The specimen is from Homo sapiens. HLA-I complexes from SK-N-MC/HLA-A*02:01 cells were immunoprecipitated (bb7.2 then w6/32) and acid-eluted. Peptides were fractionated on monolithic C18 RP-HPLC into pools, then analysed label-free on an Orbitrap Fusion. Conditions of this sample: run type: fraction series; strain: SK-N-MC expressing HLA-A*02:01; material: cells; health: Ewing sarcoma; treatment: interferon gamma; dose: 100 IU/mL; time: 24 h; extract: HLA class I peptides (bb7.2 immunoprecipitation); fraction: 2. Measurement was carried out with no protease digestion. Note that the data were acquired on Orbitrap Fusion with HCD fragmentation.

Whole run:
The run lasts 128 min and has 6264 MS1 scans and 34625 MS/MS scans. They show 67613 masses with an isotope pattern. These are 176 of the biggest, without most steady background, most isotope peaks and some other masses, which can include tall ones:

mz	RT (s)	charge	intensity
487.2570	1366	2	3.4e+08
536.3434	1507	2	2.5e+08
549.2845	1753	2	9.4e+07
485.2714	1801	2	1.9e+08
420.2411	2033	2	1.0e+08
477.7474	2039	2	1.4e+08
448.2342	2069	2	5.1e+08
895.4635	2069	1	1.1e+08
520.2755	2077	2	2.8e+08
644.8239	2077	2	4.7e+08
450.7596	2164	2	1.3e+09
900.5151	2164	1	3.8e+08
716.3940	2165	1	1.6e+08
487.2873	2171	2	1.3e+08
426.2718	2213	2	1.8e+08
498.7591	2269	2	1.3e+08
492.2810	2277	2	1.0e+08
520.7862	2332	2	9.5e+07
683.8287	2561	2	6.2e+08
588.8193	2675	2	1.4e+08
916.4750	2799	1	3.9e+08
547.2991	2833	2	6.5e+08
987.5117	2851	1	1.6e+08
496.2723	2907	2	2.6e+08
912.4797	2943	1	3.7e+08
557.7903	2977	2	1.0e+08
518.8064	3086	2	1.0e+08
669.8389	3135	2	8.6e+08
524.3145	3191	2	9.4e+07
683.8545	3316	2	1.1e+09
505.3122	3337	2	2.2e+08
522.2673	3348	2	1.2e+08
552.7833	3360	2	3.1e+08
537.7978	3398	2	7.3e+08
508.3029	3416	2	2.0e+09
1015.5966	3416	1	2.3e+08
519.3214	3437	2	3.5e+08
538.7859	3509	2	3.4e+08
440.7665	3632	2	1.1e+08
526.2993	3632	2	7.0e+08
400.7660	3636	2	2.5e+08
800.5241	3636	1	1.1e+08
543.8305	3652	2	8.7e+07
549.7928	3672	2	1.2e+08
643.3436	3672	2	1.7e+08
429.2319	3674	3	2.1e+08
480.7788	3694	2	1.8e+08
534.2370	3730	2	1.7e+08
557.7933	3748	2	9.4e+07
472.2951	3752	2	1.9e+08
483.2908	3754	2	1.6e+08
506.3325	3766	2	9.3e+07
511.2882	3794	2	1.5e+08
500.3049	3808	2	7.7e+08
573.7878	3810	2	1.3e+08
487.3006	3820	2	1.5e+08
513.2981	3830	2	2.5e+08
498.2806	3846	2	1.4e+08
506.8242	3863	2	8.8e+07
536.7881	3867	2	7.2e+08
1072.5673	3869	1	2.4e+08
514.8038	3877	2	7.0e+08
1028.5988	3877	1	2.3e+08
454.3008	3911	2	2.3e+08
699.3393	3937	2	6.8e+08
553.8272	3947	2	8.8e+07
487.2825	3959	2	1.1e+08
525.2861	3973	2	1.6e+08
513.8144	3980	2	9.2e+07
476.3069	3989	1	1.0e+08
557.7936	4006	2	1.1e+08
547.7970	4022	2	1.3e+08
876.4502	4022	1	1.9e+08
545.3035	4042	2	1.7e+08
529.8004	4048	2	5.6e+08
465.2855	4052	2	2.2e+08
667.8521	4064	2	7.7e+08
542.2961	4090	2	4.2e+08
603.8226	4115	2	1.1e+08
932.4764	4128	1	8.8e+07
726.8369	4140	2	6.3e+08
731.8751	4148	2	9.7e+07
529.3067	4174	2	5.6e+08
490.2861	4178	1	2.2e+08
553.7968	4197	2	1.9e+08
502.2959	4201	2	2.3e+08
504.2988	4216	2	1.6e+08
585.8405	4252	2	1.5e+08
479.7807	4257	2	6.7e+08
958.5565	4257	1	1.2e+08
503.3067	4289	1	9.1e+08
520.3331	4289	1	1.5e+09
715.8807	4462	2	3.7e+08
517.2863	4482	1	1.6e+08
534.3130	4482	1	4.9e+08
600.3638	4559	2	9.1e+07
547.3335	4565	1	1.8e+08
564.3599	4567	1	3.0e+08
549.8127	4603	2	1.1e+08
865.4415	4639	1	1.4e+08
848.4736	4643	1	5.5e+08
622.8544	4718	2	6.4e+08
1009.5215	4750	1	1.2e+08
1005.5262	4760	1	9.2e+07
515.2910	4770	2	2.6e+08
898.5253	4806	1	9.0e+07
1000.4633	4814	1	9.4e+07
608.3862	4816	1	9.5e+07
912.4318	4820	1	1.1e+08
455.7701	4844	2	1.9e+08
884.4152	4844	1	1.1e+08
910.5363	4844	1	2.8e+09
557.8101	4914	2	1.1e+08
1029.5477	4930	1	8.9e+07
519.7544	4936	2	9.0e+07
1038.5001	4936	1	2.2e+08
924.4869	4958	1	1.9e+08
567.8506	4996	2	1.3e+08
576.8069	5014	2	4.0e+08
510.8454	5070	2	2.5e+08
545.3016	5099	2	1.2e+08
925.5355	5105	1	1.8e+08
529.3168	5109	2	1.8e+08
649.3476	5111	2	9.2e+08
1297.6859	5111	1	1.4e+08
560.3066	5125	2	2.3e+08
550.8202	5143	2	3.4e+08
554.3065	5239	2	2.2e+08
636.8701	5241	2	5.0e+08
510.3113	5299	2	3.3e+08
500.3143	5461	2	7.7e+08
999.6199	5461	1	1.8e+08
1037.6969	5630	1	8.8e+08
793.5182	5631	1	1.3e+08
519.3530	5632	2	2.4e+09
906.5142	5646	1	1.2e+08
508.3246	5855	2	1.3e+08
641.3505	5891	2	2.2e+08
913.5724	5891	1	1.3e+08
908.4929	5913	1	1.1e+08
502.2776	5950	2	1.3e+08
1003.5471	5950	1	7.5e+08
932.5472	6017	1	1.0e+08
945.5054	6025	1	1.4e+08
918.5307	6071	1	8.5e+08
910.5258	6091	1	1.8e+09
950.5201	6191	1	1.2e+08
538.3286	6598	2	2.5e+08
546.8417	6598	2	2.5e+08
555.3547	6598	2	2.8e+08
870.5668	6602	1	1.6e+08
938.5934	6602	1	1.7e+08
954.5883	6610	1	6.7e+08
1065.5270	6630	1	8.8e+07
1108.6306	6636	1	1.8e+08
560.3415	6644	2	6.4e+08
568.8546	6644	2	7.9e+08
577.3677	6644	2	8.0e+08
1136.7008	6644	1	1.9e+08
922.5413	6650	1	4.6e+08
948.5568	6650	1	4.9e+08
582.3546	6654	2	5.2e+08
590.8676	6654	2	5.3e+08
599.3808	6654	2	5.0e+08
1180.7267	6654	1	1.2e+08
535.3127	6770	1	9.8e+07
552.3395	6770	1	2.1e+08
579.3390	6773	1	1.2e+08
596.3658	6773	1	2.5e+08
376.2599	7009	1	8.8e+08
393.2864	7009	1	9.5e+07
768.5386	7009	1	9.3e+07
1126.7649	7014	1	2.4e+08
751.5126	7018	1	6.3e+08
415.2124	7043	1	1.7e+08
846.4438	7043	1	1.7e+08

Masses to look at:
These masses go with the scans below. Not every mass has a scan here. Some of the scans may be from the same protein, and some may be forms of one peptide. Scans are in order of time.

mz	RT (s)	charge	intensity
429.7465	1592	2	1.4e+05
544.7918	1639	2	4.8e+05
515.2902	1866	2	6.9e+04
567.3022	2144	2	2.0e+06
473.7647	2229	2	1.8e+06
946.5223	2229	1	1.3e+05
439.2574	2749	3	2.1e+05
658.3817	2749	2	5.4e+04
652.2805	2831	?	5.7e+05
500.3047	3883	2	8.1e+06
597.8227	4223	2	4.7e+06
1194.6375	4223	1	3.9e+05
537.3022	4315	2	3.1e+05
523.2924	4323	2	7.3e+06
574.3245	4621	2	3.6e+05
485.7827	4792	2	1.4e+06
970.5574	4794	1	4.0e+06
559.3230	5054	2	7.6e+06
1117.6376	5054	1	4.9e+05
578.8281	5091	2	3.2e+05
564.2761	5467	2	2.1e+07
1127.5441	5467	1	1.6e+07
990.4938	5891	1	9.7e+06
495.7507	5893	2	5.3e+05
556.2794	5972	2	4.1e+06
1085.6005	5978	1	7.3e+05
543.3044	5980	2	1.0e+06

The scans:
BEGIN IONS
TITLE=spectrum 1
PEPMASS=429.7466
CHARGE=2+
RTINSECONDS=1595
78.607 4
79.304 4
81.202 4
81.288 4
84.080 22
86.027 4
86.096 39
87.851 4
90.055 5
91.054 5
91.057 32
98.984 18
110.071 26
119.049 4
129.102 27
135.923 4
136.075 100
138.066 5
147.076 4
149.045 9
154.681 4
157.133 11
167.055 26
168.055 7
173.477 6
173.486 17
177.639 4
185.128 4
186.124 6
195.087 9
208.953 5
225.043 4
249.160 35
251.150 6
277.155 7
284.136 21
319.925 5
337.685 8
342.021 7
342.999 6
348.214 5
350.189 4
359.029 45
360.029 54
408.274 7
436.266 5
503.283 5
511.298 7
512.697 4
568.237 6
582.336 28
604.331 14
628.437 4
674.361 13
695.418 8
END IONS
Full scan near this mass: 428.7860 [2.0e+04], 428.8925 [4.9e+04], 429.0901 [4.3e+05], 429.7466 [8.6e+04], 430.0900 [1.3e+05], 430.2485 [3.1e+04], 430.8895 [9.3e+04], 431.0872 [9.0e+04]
Likeliest peptide: YLGKIHGA
Assignment confidence: favoured
Also possible: YLAKVHQ (outside chance)
Another sequence also explains some of the peaks.
From: Guanine nucleotide-binding protein-like 1 (GNL1, P36915), if the peptide is right
Fragment matches under the best match: y1 90.055, y2 147.076, y3 284.136, y6 582.336, y7 695.418, y7²⁺ 348.214, b2 277.155, a2 249.160, GKIH internal 436.266, immonium K-NH3 84.080, immonium L/I 86.096, immonium H 110.071, immonium Y 136.075

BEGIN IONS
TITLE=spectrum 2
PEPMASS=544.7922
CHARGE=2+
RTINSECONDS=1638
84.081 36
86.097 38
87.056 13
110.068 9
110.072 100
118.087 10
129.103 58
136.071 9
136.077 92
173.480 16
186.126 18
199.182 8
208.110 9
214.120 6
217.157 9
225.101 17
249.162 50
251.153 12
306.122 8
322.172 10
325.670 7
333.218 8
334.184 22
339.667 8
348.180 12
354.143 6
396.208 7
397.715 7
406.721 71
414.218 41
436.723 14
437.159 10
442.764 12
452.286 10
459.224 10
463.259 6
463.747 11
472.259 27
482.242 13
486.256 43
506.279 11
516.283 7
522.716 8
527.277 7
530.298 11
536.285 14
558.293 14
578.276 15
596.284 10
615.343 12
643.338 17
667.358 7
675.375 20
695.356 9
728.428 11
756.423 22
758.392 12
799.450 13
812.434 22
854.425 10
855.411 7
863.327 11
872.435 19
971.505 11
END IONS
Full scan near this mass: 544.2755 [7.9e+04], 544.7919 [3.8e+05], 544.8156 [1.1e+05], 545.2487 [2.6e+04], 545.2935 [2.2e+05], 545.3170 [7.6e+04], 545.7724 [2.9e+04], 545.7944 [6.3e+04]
Likeliest peptide: YLHSEKNVV
Assignment confidence: secure
From: RAC-alpha serine/threonine-protein kinase (AKT1, P31749)
Fragment matches: y1 118.087, y2 217.157, y6 675.375, y7 812.434, y7²⁺ 406.721, b3 414.218, b6 758.392, b7 872.435, b7²⁺ 436.723, b8 971.505, b8²⁺ 486.256, y7-H2O²⁺ 397.715, b3-H2O 396.208, b7-H2O 854.425, b7-NH3 855.411, a2 249.162, parent-NH3²⁺ 536.285, NV-CO internal 186.126, NV internal 214.120, HS internal 225.101, LH internal 251.153, HSE internal 354.143, SEKN internal 459.224, HSEK internal 482.242, immonium K-NH3 84.081, immonium L/I 86.097, immonium N 87.056, immonium H 110.072, immonium Y 136.077

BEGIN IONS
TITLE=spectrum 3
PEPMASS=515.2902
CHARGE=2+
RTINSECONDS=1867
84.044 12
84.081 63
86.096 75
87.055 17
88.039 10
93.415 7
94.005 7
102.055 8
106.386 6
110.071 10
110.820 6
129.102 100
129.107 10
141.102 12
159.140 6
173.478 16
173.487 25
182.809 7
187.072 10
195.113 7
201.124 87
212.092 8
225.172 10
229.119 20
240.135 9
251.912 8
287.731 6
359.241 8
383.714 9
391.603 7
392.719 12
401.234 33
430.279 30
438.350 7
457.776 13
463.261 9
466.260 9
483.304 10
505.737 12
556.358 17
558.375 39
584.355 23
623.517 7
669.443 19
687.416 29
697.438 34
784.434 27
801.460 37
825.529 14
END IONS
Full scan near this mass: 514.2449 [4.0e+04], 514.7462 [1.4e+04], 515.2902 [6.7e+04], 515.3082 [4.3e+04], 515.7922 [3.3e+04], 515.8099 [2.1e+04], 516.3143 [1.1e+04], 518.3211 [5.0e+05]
Likeliest peptide: DLNEKARAL
Assignment confidence: secure
From: Programmed cell death protein 10 (PDCD10, Q9BUL8)
Fragment matches: y3 359.241, y4 430.279, y5 558.375, y6 687.416, y7 801.460, y7²⁺ 401.234, y8²⁺ 457.776, b2 229.119, y7-NH3 784.434, y7-NH3²⁺ 392.719, a1 88.039, a2 201.124, immonium E-H2O 84.044, immonium K-NH3 84.081, immonium L/I 86.096, immonium N 87.055, immonium E 102.055

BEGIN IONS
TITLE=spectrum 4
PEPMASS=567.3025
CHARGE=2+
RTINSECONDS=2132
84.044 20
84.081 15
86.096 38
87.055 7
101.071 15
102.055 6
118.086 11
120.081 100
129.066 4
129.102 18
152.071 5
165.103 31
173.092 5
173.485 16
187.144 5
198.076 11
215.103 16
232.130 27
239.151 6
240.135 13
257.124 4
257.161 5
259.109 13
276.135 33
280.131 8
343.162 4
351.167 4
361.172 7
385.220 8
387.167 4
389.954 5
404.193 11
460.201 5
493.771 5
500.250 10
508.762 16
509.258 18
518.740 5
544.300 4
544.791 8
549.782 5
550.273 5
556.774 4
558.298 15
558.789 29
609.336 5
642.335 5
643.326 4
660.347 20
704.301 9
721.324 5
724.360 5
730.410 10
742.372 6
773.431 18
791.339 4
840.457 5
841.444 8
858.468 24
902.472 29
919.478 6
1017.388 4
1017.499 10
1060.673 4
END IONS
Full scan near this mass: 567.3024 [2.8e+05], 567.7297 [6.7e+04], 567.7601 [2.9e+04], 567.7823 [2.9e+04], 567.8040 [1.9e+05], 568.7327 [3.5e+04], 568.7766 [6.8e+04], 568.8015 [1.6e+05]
Likeliest peptide: FQQKQIENV
Assignment confidence: secure
From: Eukaryotic translation initiation factor 2 subunit 2 (EIF2S2, P20042)
Fragment matches: y1 118.086, y2 232.130, y3 361.172, y6 730.410, y7 858.468, y8²⁺ 493.771, b2 276.135, b3 404.193, b5 660.347, b6 773.431, b7 902.472, b8²⁺ 508.762, y2-NH3 215.103, y3-H2O 343.162, y7-H2O 840.457, y7-NH3 841.444, b2-NH3 259.109, b3-NH3 387.167, b5-H2O 642.335, b5-NH3 643.326, b8-NH3²⁺ 500.250, parent-H2O²⁺ 558.298, parent-NH3²⁺ 558.789, QQ internal 257.124, QK internal 257.161, QQK internal 385.220, immonium E-H2O 84.044, immonium K-NH3 84.081, immonium L/I 86.096, immonium N 87.055, immonium Q 101.071, immonium E 102.055, immonium F 120.081

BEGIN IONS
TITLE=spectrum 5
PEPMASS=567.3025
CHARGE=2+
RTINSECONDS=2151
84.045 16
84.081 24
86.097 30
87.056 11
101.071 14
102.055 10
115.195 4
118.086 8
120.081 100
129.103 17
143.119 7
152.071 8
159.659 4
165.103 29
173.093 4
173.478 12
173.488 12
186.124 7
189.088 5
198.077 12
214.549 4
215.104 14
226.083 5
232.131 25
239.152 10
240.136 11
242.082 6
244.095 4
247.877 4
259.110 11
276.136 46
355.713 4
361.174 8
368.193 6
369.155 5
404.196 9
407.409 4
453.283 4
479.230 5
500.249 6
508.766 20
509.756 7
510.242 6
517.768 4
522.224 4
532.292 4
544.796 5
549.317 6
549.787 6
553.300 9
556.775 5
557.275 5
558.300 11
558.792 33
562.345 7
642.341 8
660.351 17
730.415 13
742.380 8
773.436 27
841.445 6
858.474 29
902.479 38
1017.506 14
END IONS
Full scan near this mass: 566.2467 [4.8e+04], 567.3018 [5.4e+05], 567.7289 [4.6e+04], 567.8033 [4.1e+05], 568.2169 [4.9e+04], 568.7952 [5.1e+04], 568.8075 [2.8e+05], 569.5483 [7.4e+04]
Same precursor as scan 4 and at about the same time. Recurring here: that scan's b6, b7, b8²⁺, y1, y2, y3, y6 and y7.
Likeliest peptide: FQQKQIENV
Assignment confidence: secure
From: Eukaryotic translation initiation factor 2 subunit 2 (EIF2S2, P20042)
Fragment matches: y1 118.086, y2 232.131, y3 361.174, y6 730.415, y7 858.474, b2 276.136, b3 404.196, b4 532.292, b5 660.351, b6 773.436, b7 902.479, b8²⁺ 508.766, y2-NH3 215.104, y7-NH3 841.445, b2-NH3 259.110, b5-H2O 642.341, b8-NH3²⁺ 500.249, parent-H2O²⁺ 558.300, parent-NH3²⁺ 558.792, EN-H2O internal 226.083, EN internal 244.095, immonium E-H2O 84.045, immonium K-NH3 84.081, immonium L/I 86.097, immonium N 87.056, immonium Q 101.071, immonium E 102.055, immonium F 120.081

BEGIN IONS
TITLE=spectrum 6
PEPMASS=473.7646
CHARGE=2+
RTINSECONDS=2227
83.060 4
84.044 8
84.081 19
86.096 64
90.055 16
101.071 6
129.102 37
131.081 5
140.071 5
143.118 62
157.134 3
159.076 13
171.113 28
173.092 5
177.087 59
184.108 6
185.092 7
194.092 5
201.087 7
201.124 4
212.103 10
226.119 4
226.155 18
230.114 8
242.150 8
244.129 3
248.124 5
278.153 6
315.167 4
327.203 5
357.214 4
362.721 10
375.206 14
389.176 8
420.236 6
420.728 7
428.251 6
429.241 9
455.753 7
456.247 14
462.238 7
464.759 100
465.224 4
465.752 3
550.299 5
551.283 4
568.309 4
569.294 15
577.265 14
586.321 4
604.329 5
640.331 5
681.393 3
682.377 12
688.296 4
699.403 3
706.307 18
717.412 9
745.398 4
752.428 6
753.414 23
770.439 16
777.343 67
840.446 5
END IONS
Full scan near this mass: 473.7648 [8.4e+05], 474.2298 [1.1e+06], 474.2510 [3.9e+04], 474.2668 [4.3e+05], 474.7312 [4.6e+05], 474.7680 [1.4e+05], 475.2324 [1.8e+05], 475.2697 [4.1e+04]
Likeliest peptide: QTIKDIASA
Assignment confidence: secure
From: Programmed cell death protein 10 (PDCD10, Q9BUL8)
Fragment matches: y1 90.055, y2 177.087, y3 248.124, y6 604.329, y7 717.412, b2 230.114, b5 586.321, b6 699.403, b7 770.439, b8²⁺ 429.241, y2-H2O 159.076, b2-H2O 212.103, b5-H2O 568.309, b5-NH3 569.294, b6-H2O 681.393, b6-NH3 682.377, b7-H2O 752.428, b7-NH3 753.414, b8-NH3 840.446, b8-H2O²⁺ 420.236, b8-NH3²⁺ 420.728, a1 101.071, parent-H2O²⁺ 464.759, KD internal 244.129, IKD internal 357.214, KDIA internal 428.251, immonium Q-NH3 84.044, immonium K-NH3 84.081, immonium L/I 86.096
Likely co-fragmented peptide: GLAEDSPKM, charge 2, m/z 474.23; its peaks: b2 171.113, b3 242.150, y2 278.153, y3 375.206, y4 462.238, y5 577.265, y6 706.307, y7 777.343

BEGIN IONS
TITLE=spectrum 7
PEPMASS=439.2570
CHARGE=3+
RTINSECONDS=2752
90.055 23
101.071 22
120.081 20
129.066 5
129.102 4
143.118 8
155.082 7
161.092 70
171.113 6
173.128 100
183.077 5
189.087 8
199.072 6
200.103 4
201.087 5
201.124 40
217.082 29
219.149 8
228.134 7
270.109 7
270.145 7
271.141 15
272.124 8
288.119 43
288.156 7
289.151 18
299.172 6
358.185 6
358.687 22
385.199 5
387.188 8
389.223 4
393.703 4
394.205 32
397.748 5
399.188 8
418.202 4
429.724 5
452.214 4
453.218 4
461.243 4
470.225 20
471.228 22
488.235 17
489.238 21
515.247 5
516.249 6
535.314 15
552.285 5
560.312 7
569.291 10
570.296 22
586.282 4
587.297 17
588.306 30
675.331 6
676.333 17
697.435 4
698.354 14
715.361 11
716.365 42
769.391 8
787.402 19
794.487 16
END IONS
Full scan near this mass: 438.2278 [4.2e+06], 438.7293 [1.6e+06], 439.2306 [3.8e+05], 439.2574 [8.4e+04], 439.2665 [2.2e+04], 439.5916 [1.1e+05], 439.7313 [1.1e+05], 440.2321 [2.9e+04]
Likeliest peptide: FVM[Oxidation]KPPQVVRV
Assignment confidence: probable
From: Eukaryotic translation initiation factor 2 subunit 2 (EIF2S2, P20042)
Fragment matches: y6 697.435, y7 794.487, y7²⁺ 397.748, y9²⁺ 535.314, a2 219.149, immonium Q 101.071, immonium F 120.081

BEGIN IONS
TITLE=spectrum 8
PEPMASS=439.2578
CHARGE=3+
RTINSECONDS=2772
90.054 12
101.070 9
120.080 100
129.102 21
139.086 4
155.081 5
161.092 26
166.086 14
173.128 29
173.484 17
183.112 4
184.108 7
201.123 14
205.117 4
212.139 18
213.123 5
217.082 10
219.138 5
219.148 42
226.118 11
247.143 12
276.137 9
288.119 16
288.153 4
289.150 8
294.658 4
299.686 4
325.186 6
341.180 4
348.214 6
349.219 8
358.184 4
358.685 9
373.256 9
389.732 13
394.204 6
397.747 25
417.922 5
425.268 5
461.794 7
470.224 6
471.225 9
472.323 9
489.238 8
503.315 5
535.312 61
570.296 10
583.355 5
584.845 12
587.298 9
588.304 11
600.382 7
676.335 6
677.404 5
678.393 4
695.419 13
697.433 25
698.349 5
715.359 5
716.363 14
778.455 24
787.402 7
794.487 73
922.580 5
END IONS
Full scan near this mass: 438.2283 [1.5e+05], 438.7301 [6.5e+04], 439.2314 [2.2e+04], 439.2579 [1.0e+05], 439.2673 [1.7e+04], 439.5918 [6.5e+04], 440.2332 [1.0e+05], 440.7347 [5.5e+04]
Same precursor as scan 7 and at about the same time. Shared peaks include scan 7's y6, y7, y7²⁺ and y9²⁺.
Likeliest peptide: FVM[Oxidation]KPPQVVRV
Assignment confidence: secure
From: Eukaryotic translation initiation factor 2 subunit 2 (EIF2S2, P20042)
Fragment matches: y3 373.256, y4 472.323, y5 600.382, y6 697.433, y6²⁺ 349.219, y7 794.487, y7²⁺ 397.747, y8 922.580, y8²⁺ 461.794, y9²⁺ 535.312, y10²⁺ 584.845, b2 247.143, y5-NH3 583.355, y9-CH4SO²⁺ 503.315, a2 219.148, parent-CH4SO³⁺ 417.922, PQ internal 226.118, M[Oxidation]K internal 276.137, PQV internal 325.186, PPQVVR internal 677.404, immonium Q 101.070, immonium F 120.080

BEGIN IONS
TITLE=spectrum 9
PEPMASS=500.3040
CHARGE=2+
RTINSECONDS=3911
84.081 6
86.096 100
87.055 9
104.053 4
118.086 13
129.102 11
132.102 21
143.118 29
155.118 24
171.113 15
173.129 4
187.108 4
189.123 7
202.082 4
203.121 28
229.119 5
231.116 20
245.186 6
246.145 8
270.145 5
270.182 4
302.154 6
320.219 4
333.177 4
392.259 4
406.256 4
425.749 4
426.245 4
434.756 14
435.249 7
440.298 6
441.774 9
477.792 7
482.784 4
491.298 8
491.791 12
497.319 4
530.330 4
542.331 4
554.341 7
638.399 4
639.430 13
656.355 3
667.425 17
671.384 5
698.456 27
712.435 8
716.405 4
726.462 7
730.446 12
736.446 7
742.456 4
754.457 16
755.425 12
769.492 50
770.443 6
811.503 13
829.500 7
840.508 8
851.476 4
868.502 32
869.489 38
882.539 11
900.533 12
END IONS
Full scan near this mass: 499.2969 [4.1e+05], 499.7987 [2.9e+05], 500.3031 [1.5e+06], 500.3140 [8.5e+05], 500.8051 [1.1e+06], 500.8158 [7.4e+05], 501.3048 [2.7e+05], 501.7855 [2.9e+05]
Likeliest peptide: GLIRGGLSNL
Assignment confidence: secure
From: Trafficking protein particle complex subunit 6B (TRAPPC6B, Q86SZ2)
Fragment matches: y1 132.102, y2 246.145, y3 333.177, y7 716.405, b2 171.113, b4 440.298, b5 497.319, b6 554.341, b7 667.425, b8 754.457, b9 868.502, b9²⁺ 434.756, y2-NH3 229.119, b8-H2O 736.446, b9-NH3 851.476, b9-H2O²⁺ 425.749, b9-NH3²⁺ 426.245, a2 143.118, a7 639.430, a8 726.462, a9 840.508, parent-H2O²⁺ 491.298, parent-NH3²⁺ 491.791, SN internal 202.082, immonium L/I 86.096, immonium N 87.055
Likely co-fragmented peptide: VMAPRTVLL, charge 2, m/z 500.30; its peaks: b2 231.116, y2 245.186, b3 302.154, b6 656.355, y6 698.456, b7 755.425, y7 769.492, y8 900.533

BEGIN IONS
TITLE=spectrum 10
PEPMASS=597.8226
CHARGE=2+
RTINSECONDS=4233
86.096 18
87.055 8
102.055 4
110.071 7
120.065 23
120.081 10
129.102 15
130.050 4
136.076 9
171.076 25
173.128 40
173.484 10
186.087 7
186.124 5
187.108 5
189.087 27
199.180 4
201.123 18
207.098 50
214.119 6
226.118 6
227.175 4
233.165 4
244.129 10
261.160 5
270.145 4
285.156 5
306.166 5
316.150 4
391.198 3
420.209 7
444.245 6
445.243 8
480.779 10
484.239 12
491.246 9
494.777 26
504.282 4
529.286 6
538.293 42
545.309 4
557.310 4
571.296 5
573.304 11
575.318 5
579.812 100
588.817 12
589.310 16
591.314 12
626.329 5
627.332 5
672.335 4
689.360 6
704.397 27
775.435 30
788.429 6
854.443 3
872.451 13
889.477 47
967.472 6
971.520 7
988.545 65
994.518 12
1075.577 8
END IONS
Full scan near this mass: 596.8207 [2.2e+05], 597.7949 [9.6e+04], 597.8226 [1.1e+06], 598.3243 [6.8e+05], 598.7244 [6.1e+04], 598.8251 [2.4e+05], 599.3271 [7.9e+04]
Likeliest peptide: SLDKFLANVST
Assignment confidence: secure
From: Hemoglobin subunit alpha (HBA, P01966, Bos taurus) (or a close relative), a common contaminant
Fragment matches: y1 120.065, y2 207.098, y3 306.166, y4 420.209, y5 491.246, y9 994.518, b2 201.123, b3 316.150, b4 444.245, b5 591.314, b6 704.397, b7 775.435, b8 889.477, b8²⁺ 445.243, b9 988.545, b9²⁺ 494.777, b10 1075.577, b10²⁺ 538.293, y1-H2O 102.055, y2-H2O 189.087, b5-H2O 573.304, b8-NH3 872.451, b9-NH3 971.520, b10-H2O²⁺ 529.286, a2 173.128, parent-H2O²⁺ 588.817, parent-NH3²⁺ 589.310, AN internal 186.087, NV-CO internal 186.124, VS internal 187.108, NV internal 214.119, FL-CO internal 233.165, DK internal 244.129, FL internal 261.160, ANV internal 285.156, DKF internal 391.198, LDKF internal 504.282, immonium L/I 86.096, immonium N 87.055, immonium F 120.081

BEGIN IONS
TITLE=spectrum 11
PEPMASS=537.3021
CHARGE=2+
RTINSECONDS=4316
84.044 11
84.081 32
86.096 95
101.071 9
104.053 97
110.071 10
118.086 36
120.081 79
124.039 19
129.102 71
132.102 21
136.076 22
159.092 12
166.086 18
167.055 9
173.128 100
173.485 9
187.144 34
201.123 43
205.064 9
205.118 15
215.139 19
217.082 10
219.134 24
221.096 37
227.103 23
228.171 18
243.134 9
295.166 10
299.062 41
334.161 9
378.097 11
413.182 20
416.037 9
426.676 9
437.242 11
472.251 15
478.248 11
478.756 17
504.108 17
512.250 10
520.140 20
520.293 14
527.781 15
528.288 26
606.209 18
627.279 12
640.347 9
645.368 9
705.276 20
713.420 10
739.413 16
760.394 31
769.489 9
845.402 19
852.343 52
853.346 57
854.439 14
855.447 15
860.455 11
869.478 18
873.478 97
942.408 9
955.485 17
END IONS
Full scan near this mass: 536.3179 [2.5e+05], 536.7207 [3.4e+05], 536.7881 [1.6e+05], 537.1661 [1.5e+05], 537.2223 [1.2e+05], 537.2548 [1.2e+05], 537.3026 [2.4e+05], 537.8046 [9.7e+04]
Likeliest peptide: SLLDRLGNSV
Assignment confidence: secure
From: Nuclear factor NF-kappa-B p105 subunit (NFKB1, P19838)
Fragment matches: y1 118.086, y2 205.118, y6 645.368, y7 760.394, y8 873.478, y8²⁺ 437.242, b2 201.123, b8 869.478, a2 173.128, immonium L/I 86.096
Likely co-fragmented peptide: KVPEWVDTV, charge 2, m/z 536.79; its peaks: y2 219.134, b2 228.171, y3 334.161, b5 640.347, b6 739.413, y7 845.402, b7 854.439, b8 955.485

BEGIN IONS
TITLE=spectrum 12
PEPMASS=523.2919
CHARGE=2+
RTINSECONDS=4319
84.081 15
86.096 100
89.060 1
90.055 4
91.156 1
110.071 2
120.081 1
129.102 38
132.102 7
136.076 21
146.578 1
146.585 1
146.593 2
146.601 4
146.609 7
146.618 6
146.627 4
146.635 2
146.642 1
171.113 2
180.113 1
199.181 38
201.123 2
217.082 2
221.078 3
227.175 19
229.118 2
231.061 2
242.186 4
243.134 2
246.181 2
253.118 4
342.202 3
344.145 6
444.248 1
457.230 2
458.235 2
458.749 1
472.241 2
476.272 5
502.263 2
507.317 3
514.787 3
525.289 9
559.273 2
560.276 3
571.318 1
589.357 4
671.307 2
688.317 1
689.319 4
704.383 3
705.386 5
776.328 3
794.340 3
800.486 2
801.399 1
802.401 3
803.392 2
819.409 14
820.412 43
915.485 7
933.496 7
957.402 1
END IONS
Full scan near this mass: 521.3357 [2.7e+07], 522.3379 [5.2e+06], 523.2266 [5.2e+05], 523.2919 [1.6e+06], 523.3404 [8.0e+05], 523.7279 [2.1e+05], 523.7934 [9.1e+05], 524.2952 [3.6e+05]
Likeliest peptide: LIDDLKSEL
Assignment confidence: uncertain
Also possible: LLDDLKSEL (uncertain)
The I/L forms fit the peaks equally well.
From: Annexin A4 (ANXA4, P09525) (or a close relative)
Fragment matches under the best match: y1 132.102, y4 476.272, y5 589.357, y6 704.383, y7 819.409, b2 227.175, b3 342.202, b4 457.230, y2-H2O 243.134, y7-H2O 801.399, y8-NH3²⁺ 458.235, a2 199.181, ID-CO internal 201.123, SE internal 217.082, ID internal 229.118, DD internal 231.061, LK internal 242.186, IDD internal 344.145, DLKS internal 444.248, DDLK internal 472.241, immonium K-NH3 84.081, immonium L/I 86.096

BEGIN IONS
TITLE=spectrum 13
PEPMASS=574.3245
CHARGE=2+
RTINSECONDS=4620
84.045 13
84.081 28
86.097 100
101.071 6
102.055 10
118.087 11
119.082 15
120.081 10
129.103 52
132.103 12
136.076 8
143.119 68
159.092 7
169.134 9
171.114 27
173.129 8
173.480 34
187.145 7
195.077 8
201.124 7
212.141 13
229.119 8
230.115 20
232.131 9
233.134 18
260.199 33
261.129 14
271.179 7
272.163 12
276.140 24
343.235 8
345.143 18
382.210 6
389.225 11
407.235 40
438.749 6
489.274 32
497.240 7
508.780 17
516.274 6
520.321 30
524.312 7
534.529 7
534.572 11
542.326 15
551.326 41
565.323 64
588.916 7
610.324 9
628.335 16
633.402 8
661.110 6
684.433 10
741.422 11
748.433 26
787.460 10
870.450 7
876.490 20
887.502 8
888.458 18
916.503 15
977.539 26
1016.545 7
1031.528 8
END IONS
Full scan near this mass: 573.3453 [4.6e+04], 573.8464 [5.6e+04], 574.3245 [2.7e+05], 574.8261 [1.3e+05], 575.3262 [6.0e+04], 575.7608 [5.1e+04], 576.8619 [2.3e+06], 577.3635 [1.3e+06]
Likeliest peptide: GLTQDIIM[Oxidation]KI
Assignment confidence: secure
From: Programmed cell death protein 10 (PDCD10, Q9BUL8)
Fragment matches: y1 132.103, y2 260.199, y3 407.235, y4 520.321, y5 633.402, y6 748.433, y7 876.490, y7²⁺ 438.749, y8 977.539, y8²⁺ 489.274, b2 171.114, b3 272.163, b6 628.335, b7 741.422, b8 888.458, b9 1016.545, b9²⁺ 508.780, y3-CH4SO 343.235, y3-H2O 389.225, y6-CH4SO 684.433, b4-H2O 382.210, b5-H2O 497.240, b6-H2O 610.324, b8-H2O 870.450, a2 143.119, parent-CH4SO²⁺ 542.326, parent-H2O²⁺ 565.323, DI-CO internal 201.124, DI internal 229.119, TQ internal 230.115, IM[Oxidation]-CO internal 233.134, IM[Oxidation] internal 261.129, M[Oxidation]K internal 276.140, TQD internal 345.143, immonium Q-NH3 84.045, immonium K-NH3 84.081, immonium L/I 86.097, immonium Q 101.071

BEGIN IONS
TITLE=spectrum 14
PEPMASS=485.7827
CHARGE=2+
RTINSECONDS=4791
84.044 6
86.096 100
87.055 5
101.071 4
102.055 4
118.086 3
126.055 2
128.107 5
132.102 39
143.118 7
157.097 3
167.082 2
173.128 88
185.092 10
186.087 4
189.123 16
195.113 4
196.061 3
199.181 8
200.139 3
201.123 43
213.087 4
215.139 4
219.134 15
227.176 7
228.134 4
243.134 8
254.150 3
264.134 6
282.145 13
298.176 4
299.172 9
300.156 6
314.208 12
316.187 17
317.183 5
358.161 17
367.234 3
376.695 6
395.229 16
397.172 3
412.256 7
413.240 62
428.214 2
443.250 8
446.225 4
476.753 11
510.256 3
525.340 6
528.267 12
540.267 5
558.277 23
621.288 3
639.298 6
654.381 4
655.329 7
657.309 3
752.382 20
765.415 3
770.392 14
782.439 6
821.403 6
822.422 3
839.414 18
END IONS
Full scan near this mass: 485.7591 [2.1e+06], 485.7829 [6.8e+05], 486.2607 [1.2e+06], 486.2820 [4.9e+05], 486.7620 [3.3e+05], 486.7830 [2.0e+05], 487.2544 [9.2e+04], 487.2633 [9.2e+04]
Likeliest peptide: ILANLEQGL
Assignment confidence: secure
From: Trafficking protein particle complex subunit 12 (TRAPPC12, Q8WVT3)
Fragment matches: y1 132.102, y2 189.123, y3 317.183, y4 446.225, b2 227.176, b4 412.256, b5 525.340, b6 654.381, b7 782.439, y3-H2O 299.172, y3-NH3 300.156, y4-H2O 428.214, b4-NH3 395.229, b7-NH3 765.415, a2 199.181, immonium E-H2O 84.044, immonium L/I 86.096, immonium N 87.055, immonium Q 101.071, immonium E 102.055
Likely co-fragmented peptide: SILEDPPSI, charge 2, m/z 485.76; its peaks: b2 201.123, y2 219.134, b3 314.208, y3 316.187, y4 413.240, b4 443.250, y5 528.267, b5 558.277, b6 655.329, y6 657.309, b7 752.382, y7 770.392, b8 839.414

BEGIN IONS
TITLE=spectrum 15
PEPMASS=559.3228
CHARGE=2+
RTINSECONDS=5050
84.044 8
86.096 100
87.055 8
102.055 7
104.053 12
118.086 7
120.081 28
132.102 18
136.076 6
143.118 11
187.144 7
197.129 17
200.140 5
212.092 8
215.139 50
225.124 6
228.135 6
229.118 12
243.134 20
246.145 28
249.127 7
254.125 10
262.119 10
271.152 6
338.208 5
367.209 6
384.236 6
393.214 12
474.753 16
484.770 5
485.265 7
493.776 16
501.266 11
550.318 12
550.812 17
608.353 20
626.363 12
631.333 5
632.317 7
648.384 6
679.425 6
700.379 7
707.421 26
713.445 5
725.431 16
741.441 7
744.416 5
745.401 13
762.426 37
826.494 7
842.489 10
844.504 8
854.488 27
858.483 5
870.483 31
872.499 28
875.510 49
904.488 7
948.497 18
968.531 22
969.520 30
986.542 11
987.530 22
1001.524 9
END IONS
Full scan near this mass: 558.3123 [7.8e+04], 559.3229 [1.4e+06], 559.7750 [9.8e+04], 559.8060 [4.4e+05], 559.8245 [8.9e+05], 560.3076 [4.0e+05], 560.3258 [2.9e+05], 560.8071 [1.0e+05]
Likeliest peptide: ELLNRVFNI
Assignment confidence: secure
From: Eukaryotic translation initiation factor 2 subunit 2 (EIF2S2, P20042)
Fragment matches: y1 132.102, y2 246.145, y3 393.214, y5 648.384, y6 762.426, y7 875.510, b2 243.134, b5 626.363, b6 725.431, b7 872.499, b8 986.542, b8²⁺ 493.776, y2-H2O 228.135, y2-NH3 229.118, y6-NH3 745.401, y7-NH3 858.483, b2-H2O 225.124, b3-H2O 338.208, b5-H2O 608.353, b6-H2O 707.421, b7-H2O 854.488, b8-H2O 968.531, b8-NH3 969.520, b8-H2O²⁺ 484.770, b8-NH3²⁺ 485.265, a1 102.055, a2 215.139, a7 844.504, parent-H2O²⁺ 550.318, parent-NH3²⁺ 550.812, FN internal 262.119, NR internal 271.152, LNR internal 384.236, immonium E-H2O 84.044, immonium L/I 86.096, immonium N 87.055, immonium F 120.081
Likely co-fragmented peptide: GLPRFGIEMV, charge 2, m/z 559.81; its peaks: y1 118.086, y2 249.127, b7 741.441, b8 870.483, y8 948.497, b9 1001.524

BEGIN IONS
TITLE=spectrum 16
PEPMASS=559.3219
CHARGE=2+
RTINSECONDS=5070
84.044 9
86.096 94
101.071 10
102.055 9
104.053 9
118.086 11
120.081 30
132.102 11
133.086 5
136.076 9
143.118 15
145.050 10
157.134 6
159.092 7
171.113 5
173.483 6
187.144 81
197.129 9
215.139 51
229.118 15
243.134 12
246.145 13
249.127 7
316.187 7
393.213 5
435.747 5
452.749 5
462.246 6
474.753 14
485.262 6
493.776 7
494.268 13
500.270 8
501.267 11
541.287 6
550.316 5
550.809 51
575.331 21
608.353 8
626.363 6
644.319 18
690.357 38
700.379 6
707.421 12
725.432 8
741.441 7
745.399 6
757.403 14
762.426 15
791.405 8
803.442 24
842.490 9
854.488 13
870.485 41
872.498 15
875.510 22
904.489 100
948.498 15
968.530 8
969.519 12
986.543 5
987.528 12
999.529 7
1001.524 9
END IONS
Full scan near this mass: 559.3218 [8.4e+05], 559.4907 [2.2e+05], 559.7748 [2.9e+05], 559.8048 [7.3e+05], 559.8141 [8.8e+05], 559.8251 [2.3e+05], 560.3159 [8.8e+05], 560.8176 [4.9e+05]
The same precursor as scan 15 and at about the same time. Recurring here: that scan's b7, b8, b8²⁺, y1, y2, y3, y6 and y7.
Likeliest peptide: ELLNRVFNI
Assignment confidence: secure
From: Eukaryotic translation initiation factor 2 subunit 2 (EIF2S2, P20042)
Fragment matches: y1 132.102, y2 246.145, y3 393.213, y6 762.426, y7 875.510, b2 243.134, b5 626.363, b6 725.432, b7 872.498, b8 986.543, b8²⁺ 493.776, y2-NH3 229.118, y6-NH3 745.399, b5-H2O 608.353, b6-H2O 707.421, b7-H2O 854.488, b8-H2O 968.530, b8-NH3 969.519, b8-NH3²⁺ 485.262, a1 102.055, a2 215.139, parent-H2O²⁺ 550.316, parent-NH3²⁺ 550.809, immonium E-H2O 84.044, immonium L/I 86.096, immonium F 120.081
Likely co-fragmented peptide: GLPRFGIEMV, charge 2, m/z 559.81; its peaks: y1 118.086, b2 171.113, y2 249.127, b7 741.441, b8 870.485, y8 948.498, b9 1001.524

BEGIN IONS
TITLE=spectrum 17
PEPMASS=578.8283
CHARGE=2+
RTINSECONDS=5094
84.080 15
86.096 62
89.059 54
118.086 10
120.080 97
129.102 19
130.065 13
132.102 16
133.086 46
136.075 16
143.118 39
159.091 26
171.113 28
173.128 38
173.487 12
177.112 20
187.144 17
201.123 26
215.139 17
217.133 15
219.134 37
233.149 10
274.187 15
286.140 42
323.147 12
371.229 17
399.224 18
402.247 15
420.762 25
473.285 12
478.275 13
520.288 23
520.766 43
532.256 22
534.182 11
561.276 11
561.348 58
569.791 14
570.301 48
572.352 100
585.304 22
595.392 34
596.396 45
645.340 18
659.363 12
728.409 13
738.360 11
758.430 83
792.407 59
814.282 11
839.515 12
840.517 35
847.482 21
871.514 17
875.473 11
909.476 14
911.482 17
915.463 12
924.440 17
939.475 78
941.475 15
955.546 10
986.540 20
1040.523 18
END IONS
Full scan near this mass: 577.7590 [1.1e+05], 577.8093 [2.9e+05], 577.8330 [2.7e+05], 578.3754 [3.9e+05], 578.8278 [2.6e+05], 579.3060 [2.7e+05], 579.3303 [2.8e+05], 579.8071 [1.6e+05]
Likeliest peptide: GLDLWGIQRV
Assignment confidence: secure
From: Polyamine-transporting ATPase 13A3 (ATP13A3, Q9H7F0)
Fragment matches: y1 118.086, y2 274.187, y3 402.247, y5 572.352, y6 758.430, y7 871.514, y8 986.540, b2 171.113, b3 286.140, b4 399.224, b5 585.304, b9²⁺ 520.288, a2 143.118, a4 371.229, immonium L/I 86.096, immonium W 159.091
Likely co-fragmented peptide: RVM[Oxidation]ELFFTV, charge 2, m/z 579.31; its peaks: y2 219.134, b4 532.256, b5 645.340, b6 792.407, b7 939.475, b8 1040.523

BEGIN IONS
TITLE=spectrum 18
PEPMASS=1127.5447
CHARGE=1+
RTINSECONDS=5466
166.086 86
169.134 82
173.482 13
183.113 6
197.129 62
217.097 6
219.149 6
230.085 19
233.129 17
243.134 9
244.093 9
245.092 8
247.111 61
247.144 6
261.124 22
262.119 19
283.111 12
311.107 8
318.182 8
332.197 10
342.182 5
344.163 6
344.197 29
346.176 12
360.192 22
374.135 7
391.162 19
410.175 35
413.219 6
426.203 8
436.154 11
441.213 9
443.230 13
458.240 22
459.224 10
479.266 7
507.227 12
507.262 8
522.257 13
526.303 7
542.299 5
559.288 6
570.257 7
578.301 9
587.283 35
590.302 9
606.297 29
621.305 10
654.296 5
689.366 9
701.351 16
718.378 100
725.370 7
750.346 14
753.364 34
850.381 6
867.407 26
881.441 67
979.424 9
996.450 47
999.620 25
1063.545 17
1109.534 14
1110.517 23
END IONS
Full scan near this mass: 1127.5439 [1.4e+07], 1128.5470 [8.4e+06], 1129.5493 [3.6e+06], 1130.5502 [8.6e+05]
Likeliest peptide: VM[Oxidation]YPVFNEL
Assignment confidence: secure
From: Programmed cell death protein 10 (PDCD10, Q9BUL8)
Fragment matches: y4 522.257, y6 718.378, y7 881.441, b2 247.111, b3 410.175, b4 507.227, b5 606.297, b6 753.364, b7 867.407, b8 996.450, y2-H2O 243.134, y6-NH3 701.351, b2-CH4SO 183.113, b3-CH4SO 346.176, b4-CH4SO 443.230, b5-CH4SO 542.299, b6-CH4SO 689.366, b7-NH3 850.381, b8-NH3 979.424, a5 578.301, a6 725.370, parent-CH4SO 1063.545, parent-H2O 1109.534, parent-NH3 1110.517, PVF internal 344.197, YPV internal 360.192, FNE internal 391.162, PVFN internal 458.240, YPVF internal 507.262, PVFNE internal 587.283

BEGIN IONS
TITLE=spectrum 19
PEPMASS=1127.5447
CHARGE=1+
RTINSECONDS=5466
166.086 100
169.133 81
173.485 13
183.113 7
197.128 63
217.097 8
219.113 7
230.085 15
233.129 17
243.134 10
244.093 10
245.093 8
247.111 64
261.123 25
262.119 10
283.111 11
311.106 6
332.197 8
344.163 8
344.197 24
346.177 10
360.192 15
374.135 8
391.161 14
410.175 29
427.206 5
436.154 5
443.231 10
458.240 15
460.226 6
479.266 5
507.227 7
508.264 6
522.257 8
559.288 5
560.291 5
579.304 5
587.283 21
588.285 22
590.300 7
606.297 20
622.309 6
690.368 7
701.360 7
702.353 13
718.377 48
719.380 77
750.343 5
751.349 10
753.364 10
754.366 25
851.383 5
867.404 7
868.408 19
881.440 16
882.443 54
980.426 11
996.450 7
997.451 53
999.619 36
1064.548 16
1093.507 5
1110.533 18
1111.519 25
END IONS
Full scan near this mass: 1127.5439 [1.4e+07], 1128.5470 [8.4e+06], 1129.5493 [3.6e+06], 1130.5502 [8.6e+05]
Same precursor as scan 18 and at about the same time. Recurring here: scan 18's b4, b5, b6, b7, b8, y4, y6 and y7.
Likeliest peptide: VM[Oxidation]YPVFNEL
Assignment confidence: secure
From: Programmed cell death protein 10 (PDCD10, Q9BUL8)
Fragment matches: y4 522.257, y6 718.377, y7 881.440, b2 247.111, b3 410.175, b4 507.227, b5 606.297, b6 753.364, b7 867.404, b8 996.450, y2-H2O 243.134, b2-CH4SO 183.113, b3-CH4SO 346.177, b4-CH4SO 443.231, b5-H2O 588.285, PVF internal 344.197, YPV internal 360.192, FNE internal 391.161, PVFN internal 458.240, PVFNE internal 587.283

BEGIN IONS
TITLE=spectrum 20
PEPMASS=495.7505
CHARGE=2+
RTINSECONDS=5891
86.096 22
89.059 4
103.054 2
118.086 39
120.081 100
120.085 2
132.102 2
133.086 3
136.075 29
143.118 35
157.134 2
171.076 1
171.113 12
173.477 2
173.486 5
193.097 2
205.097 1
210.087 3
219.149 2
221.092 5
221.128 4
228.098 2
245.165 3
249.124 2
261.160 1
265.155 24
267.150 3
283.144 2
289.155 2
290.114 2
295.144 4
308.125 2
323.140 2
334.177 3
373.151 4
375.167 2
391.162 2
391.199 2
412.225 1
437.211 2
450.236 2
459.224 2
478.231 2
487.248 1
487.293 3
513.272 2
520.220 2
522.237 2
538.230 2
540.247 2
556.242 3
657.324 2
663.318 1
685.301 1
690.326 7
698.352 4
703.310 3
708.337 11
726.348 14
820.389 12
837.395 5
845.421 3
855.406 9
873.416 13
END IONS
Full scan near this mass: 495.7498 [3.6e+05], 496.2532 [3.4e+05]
Likeliest peptide: GIYGSTFFV
Assignment confidence: secure
From: Cytochrome c oxidase subunit 3 (MT-CO3, P00414)
Fragment matches: y1 118.086, y2 265.155, y3 412.225, y4 513.272, y6 657.324, y7 820.389, b2 171.113, b3 334.177, b4 391.199, b5 478.231, b7 726.348, b8 873.416, b7-H2O 708.337, b8-H2O 855.406, a2 143.118, a5 450.236, a7 698.352, a8 845.421, YG-CO internal 193.097, YG internal 221.092, TF-CO internal 221.128, TF internal 249.124, FF-CO internal 267.150, YGS-H2O internal 290.114, FF internal 295.144, YGS internal 308.125, immonium L/I 86.096, immonium F 120.081, immonium Y 136.075

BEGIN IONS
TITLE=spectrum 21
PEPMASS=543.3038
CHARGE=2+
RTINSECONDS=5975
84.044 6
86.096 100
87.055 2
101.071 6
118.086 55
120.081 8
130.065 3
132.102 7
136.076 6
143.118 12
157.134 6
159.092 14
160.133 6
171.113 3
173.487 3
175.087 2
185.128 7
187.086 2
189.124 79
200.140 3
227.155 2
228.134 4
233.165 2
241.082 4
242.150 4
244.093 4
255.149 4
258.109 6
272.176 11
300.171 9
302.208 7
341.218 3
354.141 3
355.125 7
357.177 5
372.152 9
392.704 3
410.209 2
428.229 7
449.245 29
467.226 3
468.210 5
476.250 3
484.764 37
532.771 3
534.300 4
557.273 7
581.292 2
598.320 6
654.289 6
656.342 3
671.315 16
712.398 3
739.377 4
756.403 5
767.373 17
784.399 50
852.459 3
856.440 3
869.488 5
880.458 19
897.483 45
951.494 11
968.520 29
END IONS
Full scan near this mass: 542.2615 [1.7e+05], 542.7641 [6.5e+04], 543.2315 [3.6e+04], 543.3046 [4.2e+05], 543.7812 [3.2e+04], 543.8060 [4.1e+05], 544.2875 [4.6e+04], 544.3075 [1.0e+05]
Likeliest peptide: WLQENLLAV
Assignment confidence: secure
From: Tetraspanin-4 (TSPAN4, O14817)
Fragment matches: y1 118.086, y2 189.124, y3 302.208, b2 300.171, b3 428.229, b4 557.273, b5 671.315, b6 784.399, b7 897.483, b8 968.520, y2-H2O 171.113, b5-NH3 654.289, b6-NH3 767.373, b7-NH3 880.458, b8-NH3 951.494, a2 272.176, a6 756.403, a7 869.488, parent-H2O²⁺ 534.300, LA-CO internal 157.134, LA internal 185.128, NL-CO internal 200.140, NL internal 228.134, LQ internal 242.150, EN internal 244.093, QE internal 258.109, NLL internal 341.218, QEN-H2O internal 354.141, ENL internal 357.177, QEN internal 372.152, immonium E-H2O 84.044, immonium L/I 86.096, immonium N 87.055, immonium Q 101.071, immonium W 159.092

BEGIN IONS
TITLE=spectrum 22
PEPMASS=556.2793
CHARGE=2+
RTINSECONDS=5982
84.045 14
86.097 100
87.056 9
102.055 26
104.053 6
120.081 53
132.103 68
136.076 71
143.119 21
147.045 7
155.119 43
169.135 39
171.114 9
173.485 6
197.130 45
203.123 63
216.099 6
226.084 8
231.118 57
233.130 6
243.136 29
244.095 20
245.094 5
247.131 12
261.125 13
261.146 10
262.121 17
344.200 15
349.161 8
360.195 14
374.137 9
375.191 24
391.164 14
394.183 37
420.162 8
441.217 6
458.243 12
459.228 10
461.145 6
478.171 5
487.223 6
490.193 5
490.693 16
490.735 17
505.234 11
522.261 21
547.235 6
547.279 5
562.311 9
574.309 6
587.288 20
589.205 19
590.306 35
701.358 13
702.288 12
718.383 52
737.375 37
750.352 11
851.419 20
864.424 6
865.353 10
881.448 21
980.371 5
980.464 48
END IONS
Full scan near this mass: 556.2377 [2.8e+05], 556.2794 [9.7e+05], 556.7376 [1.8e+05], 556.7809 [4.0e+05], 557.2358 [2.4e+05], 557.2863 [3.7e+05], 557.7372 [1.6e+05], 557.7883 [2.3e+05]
Compared with scan 18, the neutral mass is about 15.99 Da lighter. Recurring here: that scan's y4, y6 and y7. Moved by the same mass: that scan's b2 to 231.118, b3 to 394.183, b5 to 590.306, b6 to 737.375, b7 to 851.419.
Likeliest peptide: VMYPVFNEL
Assignment confidence: secure
From: Programmed cell death protein 10 (PDCD10, Q9BUL8)
Fragment matches: y1 132.103, y2 261.146, y3 375.191, y4 522.261, y6 718.383, y7 881.448, b2 231.118, b3 394.183, b5 590.306, b6 737.375, b7 851.419, b8 980.464, y2-H2O 243.136, y4-NH3 505.234, y6-NH3 701.358, y7-NH3 864.424, a2 203.123, a5 562.311, parent-H2O²⁺ 547.279, PV-CO internal 169.135, PV internal 197.130, NE-CO internal 216.099, NE-H2O internal 226.084, YP-CO internal 233.130, NE internal 244.095, YP internal 261.125, FN internal 262.121, PVF internal 344.200, YPV internal 360.195, FNE internal 391.164, PVFN internal 458.243, PVFNE internal 587.288, immonium E-H2O 84.045, immonium L/I 86.097, immonium N 87.056, immonium E 102.055, immonium M 104.053, immonium F 120.081, immonium Y 136.076

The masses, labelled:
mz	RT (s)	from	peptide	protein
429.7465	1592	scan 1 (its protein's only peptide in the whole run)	YLGKIHGA (uncertain)	GNL1, if the peptide is right (rests on one peptide)
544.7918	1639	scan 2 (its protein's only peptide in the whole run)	YLHSEKNVV	AKT1 (rests on one peptide)
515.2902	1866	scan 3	DLNEKARAL	PDCD10
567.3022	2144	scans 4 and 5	FQQKQIENV	EIF2S2
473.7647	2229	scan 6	QTIKDIASA	PDCD10
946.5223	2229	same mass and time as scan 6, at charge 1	QTIKDIASA	PDCD10
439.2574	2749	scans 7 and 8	FVM[Oxidation]KPPQVVRV	EIF2S2
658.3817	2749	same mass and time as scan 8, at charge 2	FVM[Oxidation]KPPQVVRV	EIF2S2
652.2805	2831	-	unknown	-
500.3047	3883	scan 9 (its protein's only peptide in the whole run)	GLIRGGLSNL	TRAPPC6B (rests on one peptide)
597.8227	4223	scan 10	SLDKFLANVST	HBA of Bos taurus (or a close relative), a contaminant
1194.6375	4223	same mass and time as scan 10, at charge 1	SLDKFLANVST	HBA of Bos taurus (or a close relative), a contaminant
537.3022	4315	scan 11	SLLDRLGNSV	NFKB1
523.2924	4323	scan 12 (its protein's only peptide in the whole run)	LIDDLKSEL (I or L uncertain)	ANXA4 (or a close relative) (rests on one peptide)
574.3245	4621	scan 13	GLTQDIIM[Oxidation]KI	PDCD10
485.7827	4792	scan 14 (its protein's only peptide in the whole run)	ILANLEQGL	TRAPPC12 (rests on one peptide)
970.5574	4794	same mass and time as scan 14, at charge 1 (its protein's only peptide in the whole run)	ILANLEQGL	TRAPPC12 (rests on one peptide)
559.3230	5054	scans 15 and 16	ELLNRVFNI	EIF2S2
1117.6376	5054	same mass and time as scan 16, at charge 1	ELLNRVFNI	EIF2S2
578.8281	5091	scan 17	GLDLWGIQRV	ATP13A3
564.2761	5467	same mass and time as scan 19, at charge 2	VM[Oxidation]YPVFNEL	PDCD10
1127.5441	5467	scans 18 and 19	VM[Oxidation]YPVFNEL	PDCD10
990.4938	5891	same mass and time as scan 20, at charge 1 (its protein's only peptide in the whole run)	GIYGSTFFV	MT-CO3 (rests on one peptide)
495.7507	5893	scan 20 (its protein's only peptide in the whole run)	GIYGSTFFV	MT-CO3 (rests on one peptide)
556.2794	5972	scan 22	VMYPVFNEL	PDCD10
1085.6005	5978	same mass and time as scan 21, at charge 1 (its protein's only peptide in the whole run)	WLQENLLAV	TSPAN4 (rests on one peptide)
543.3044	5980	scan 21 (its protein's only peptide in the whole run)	WLQENLLAV	TSPAN4 (rests on one peptide)

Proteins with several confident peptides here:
- Scans 3, 6, 13, 18, 19 and 22: 4 peptides of Programmed cell death protein 10 (PDCD10, Q9BUL8). These scans cover residues 25-33, 57-66, 102-110 and 129-137 of its 212 residues.
- Scans 4, 5, 7, 8, 15 and 16: 3 peptides of Eukaryotic translation initiation factor 2 subunit 2 (EIF2S2, P20042). These scans cover residues 178-186, 202-212 and 262-270 of its 333 residues.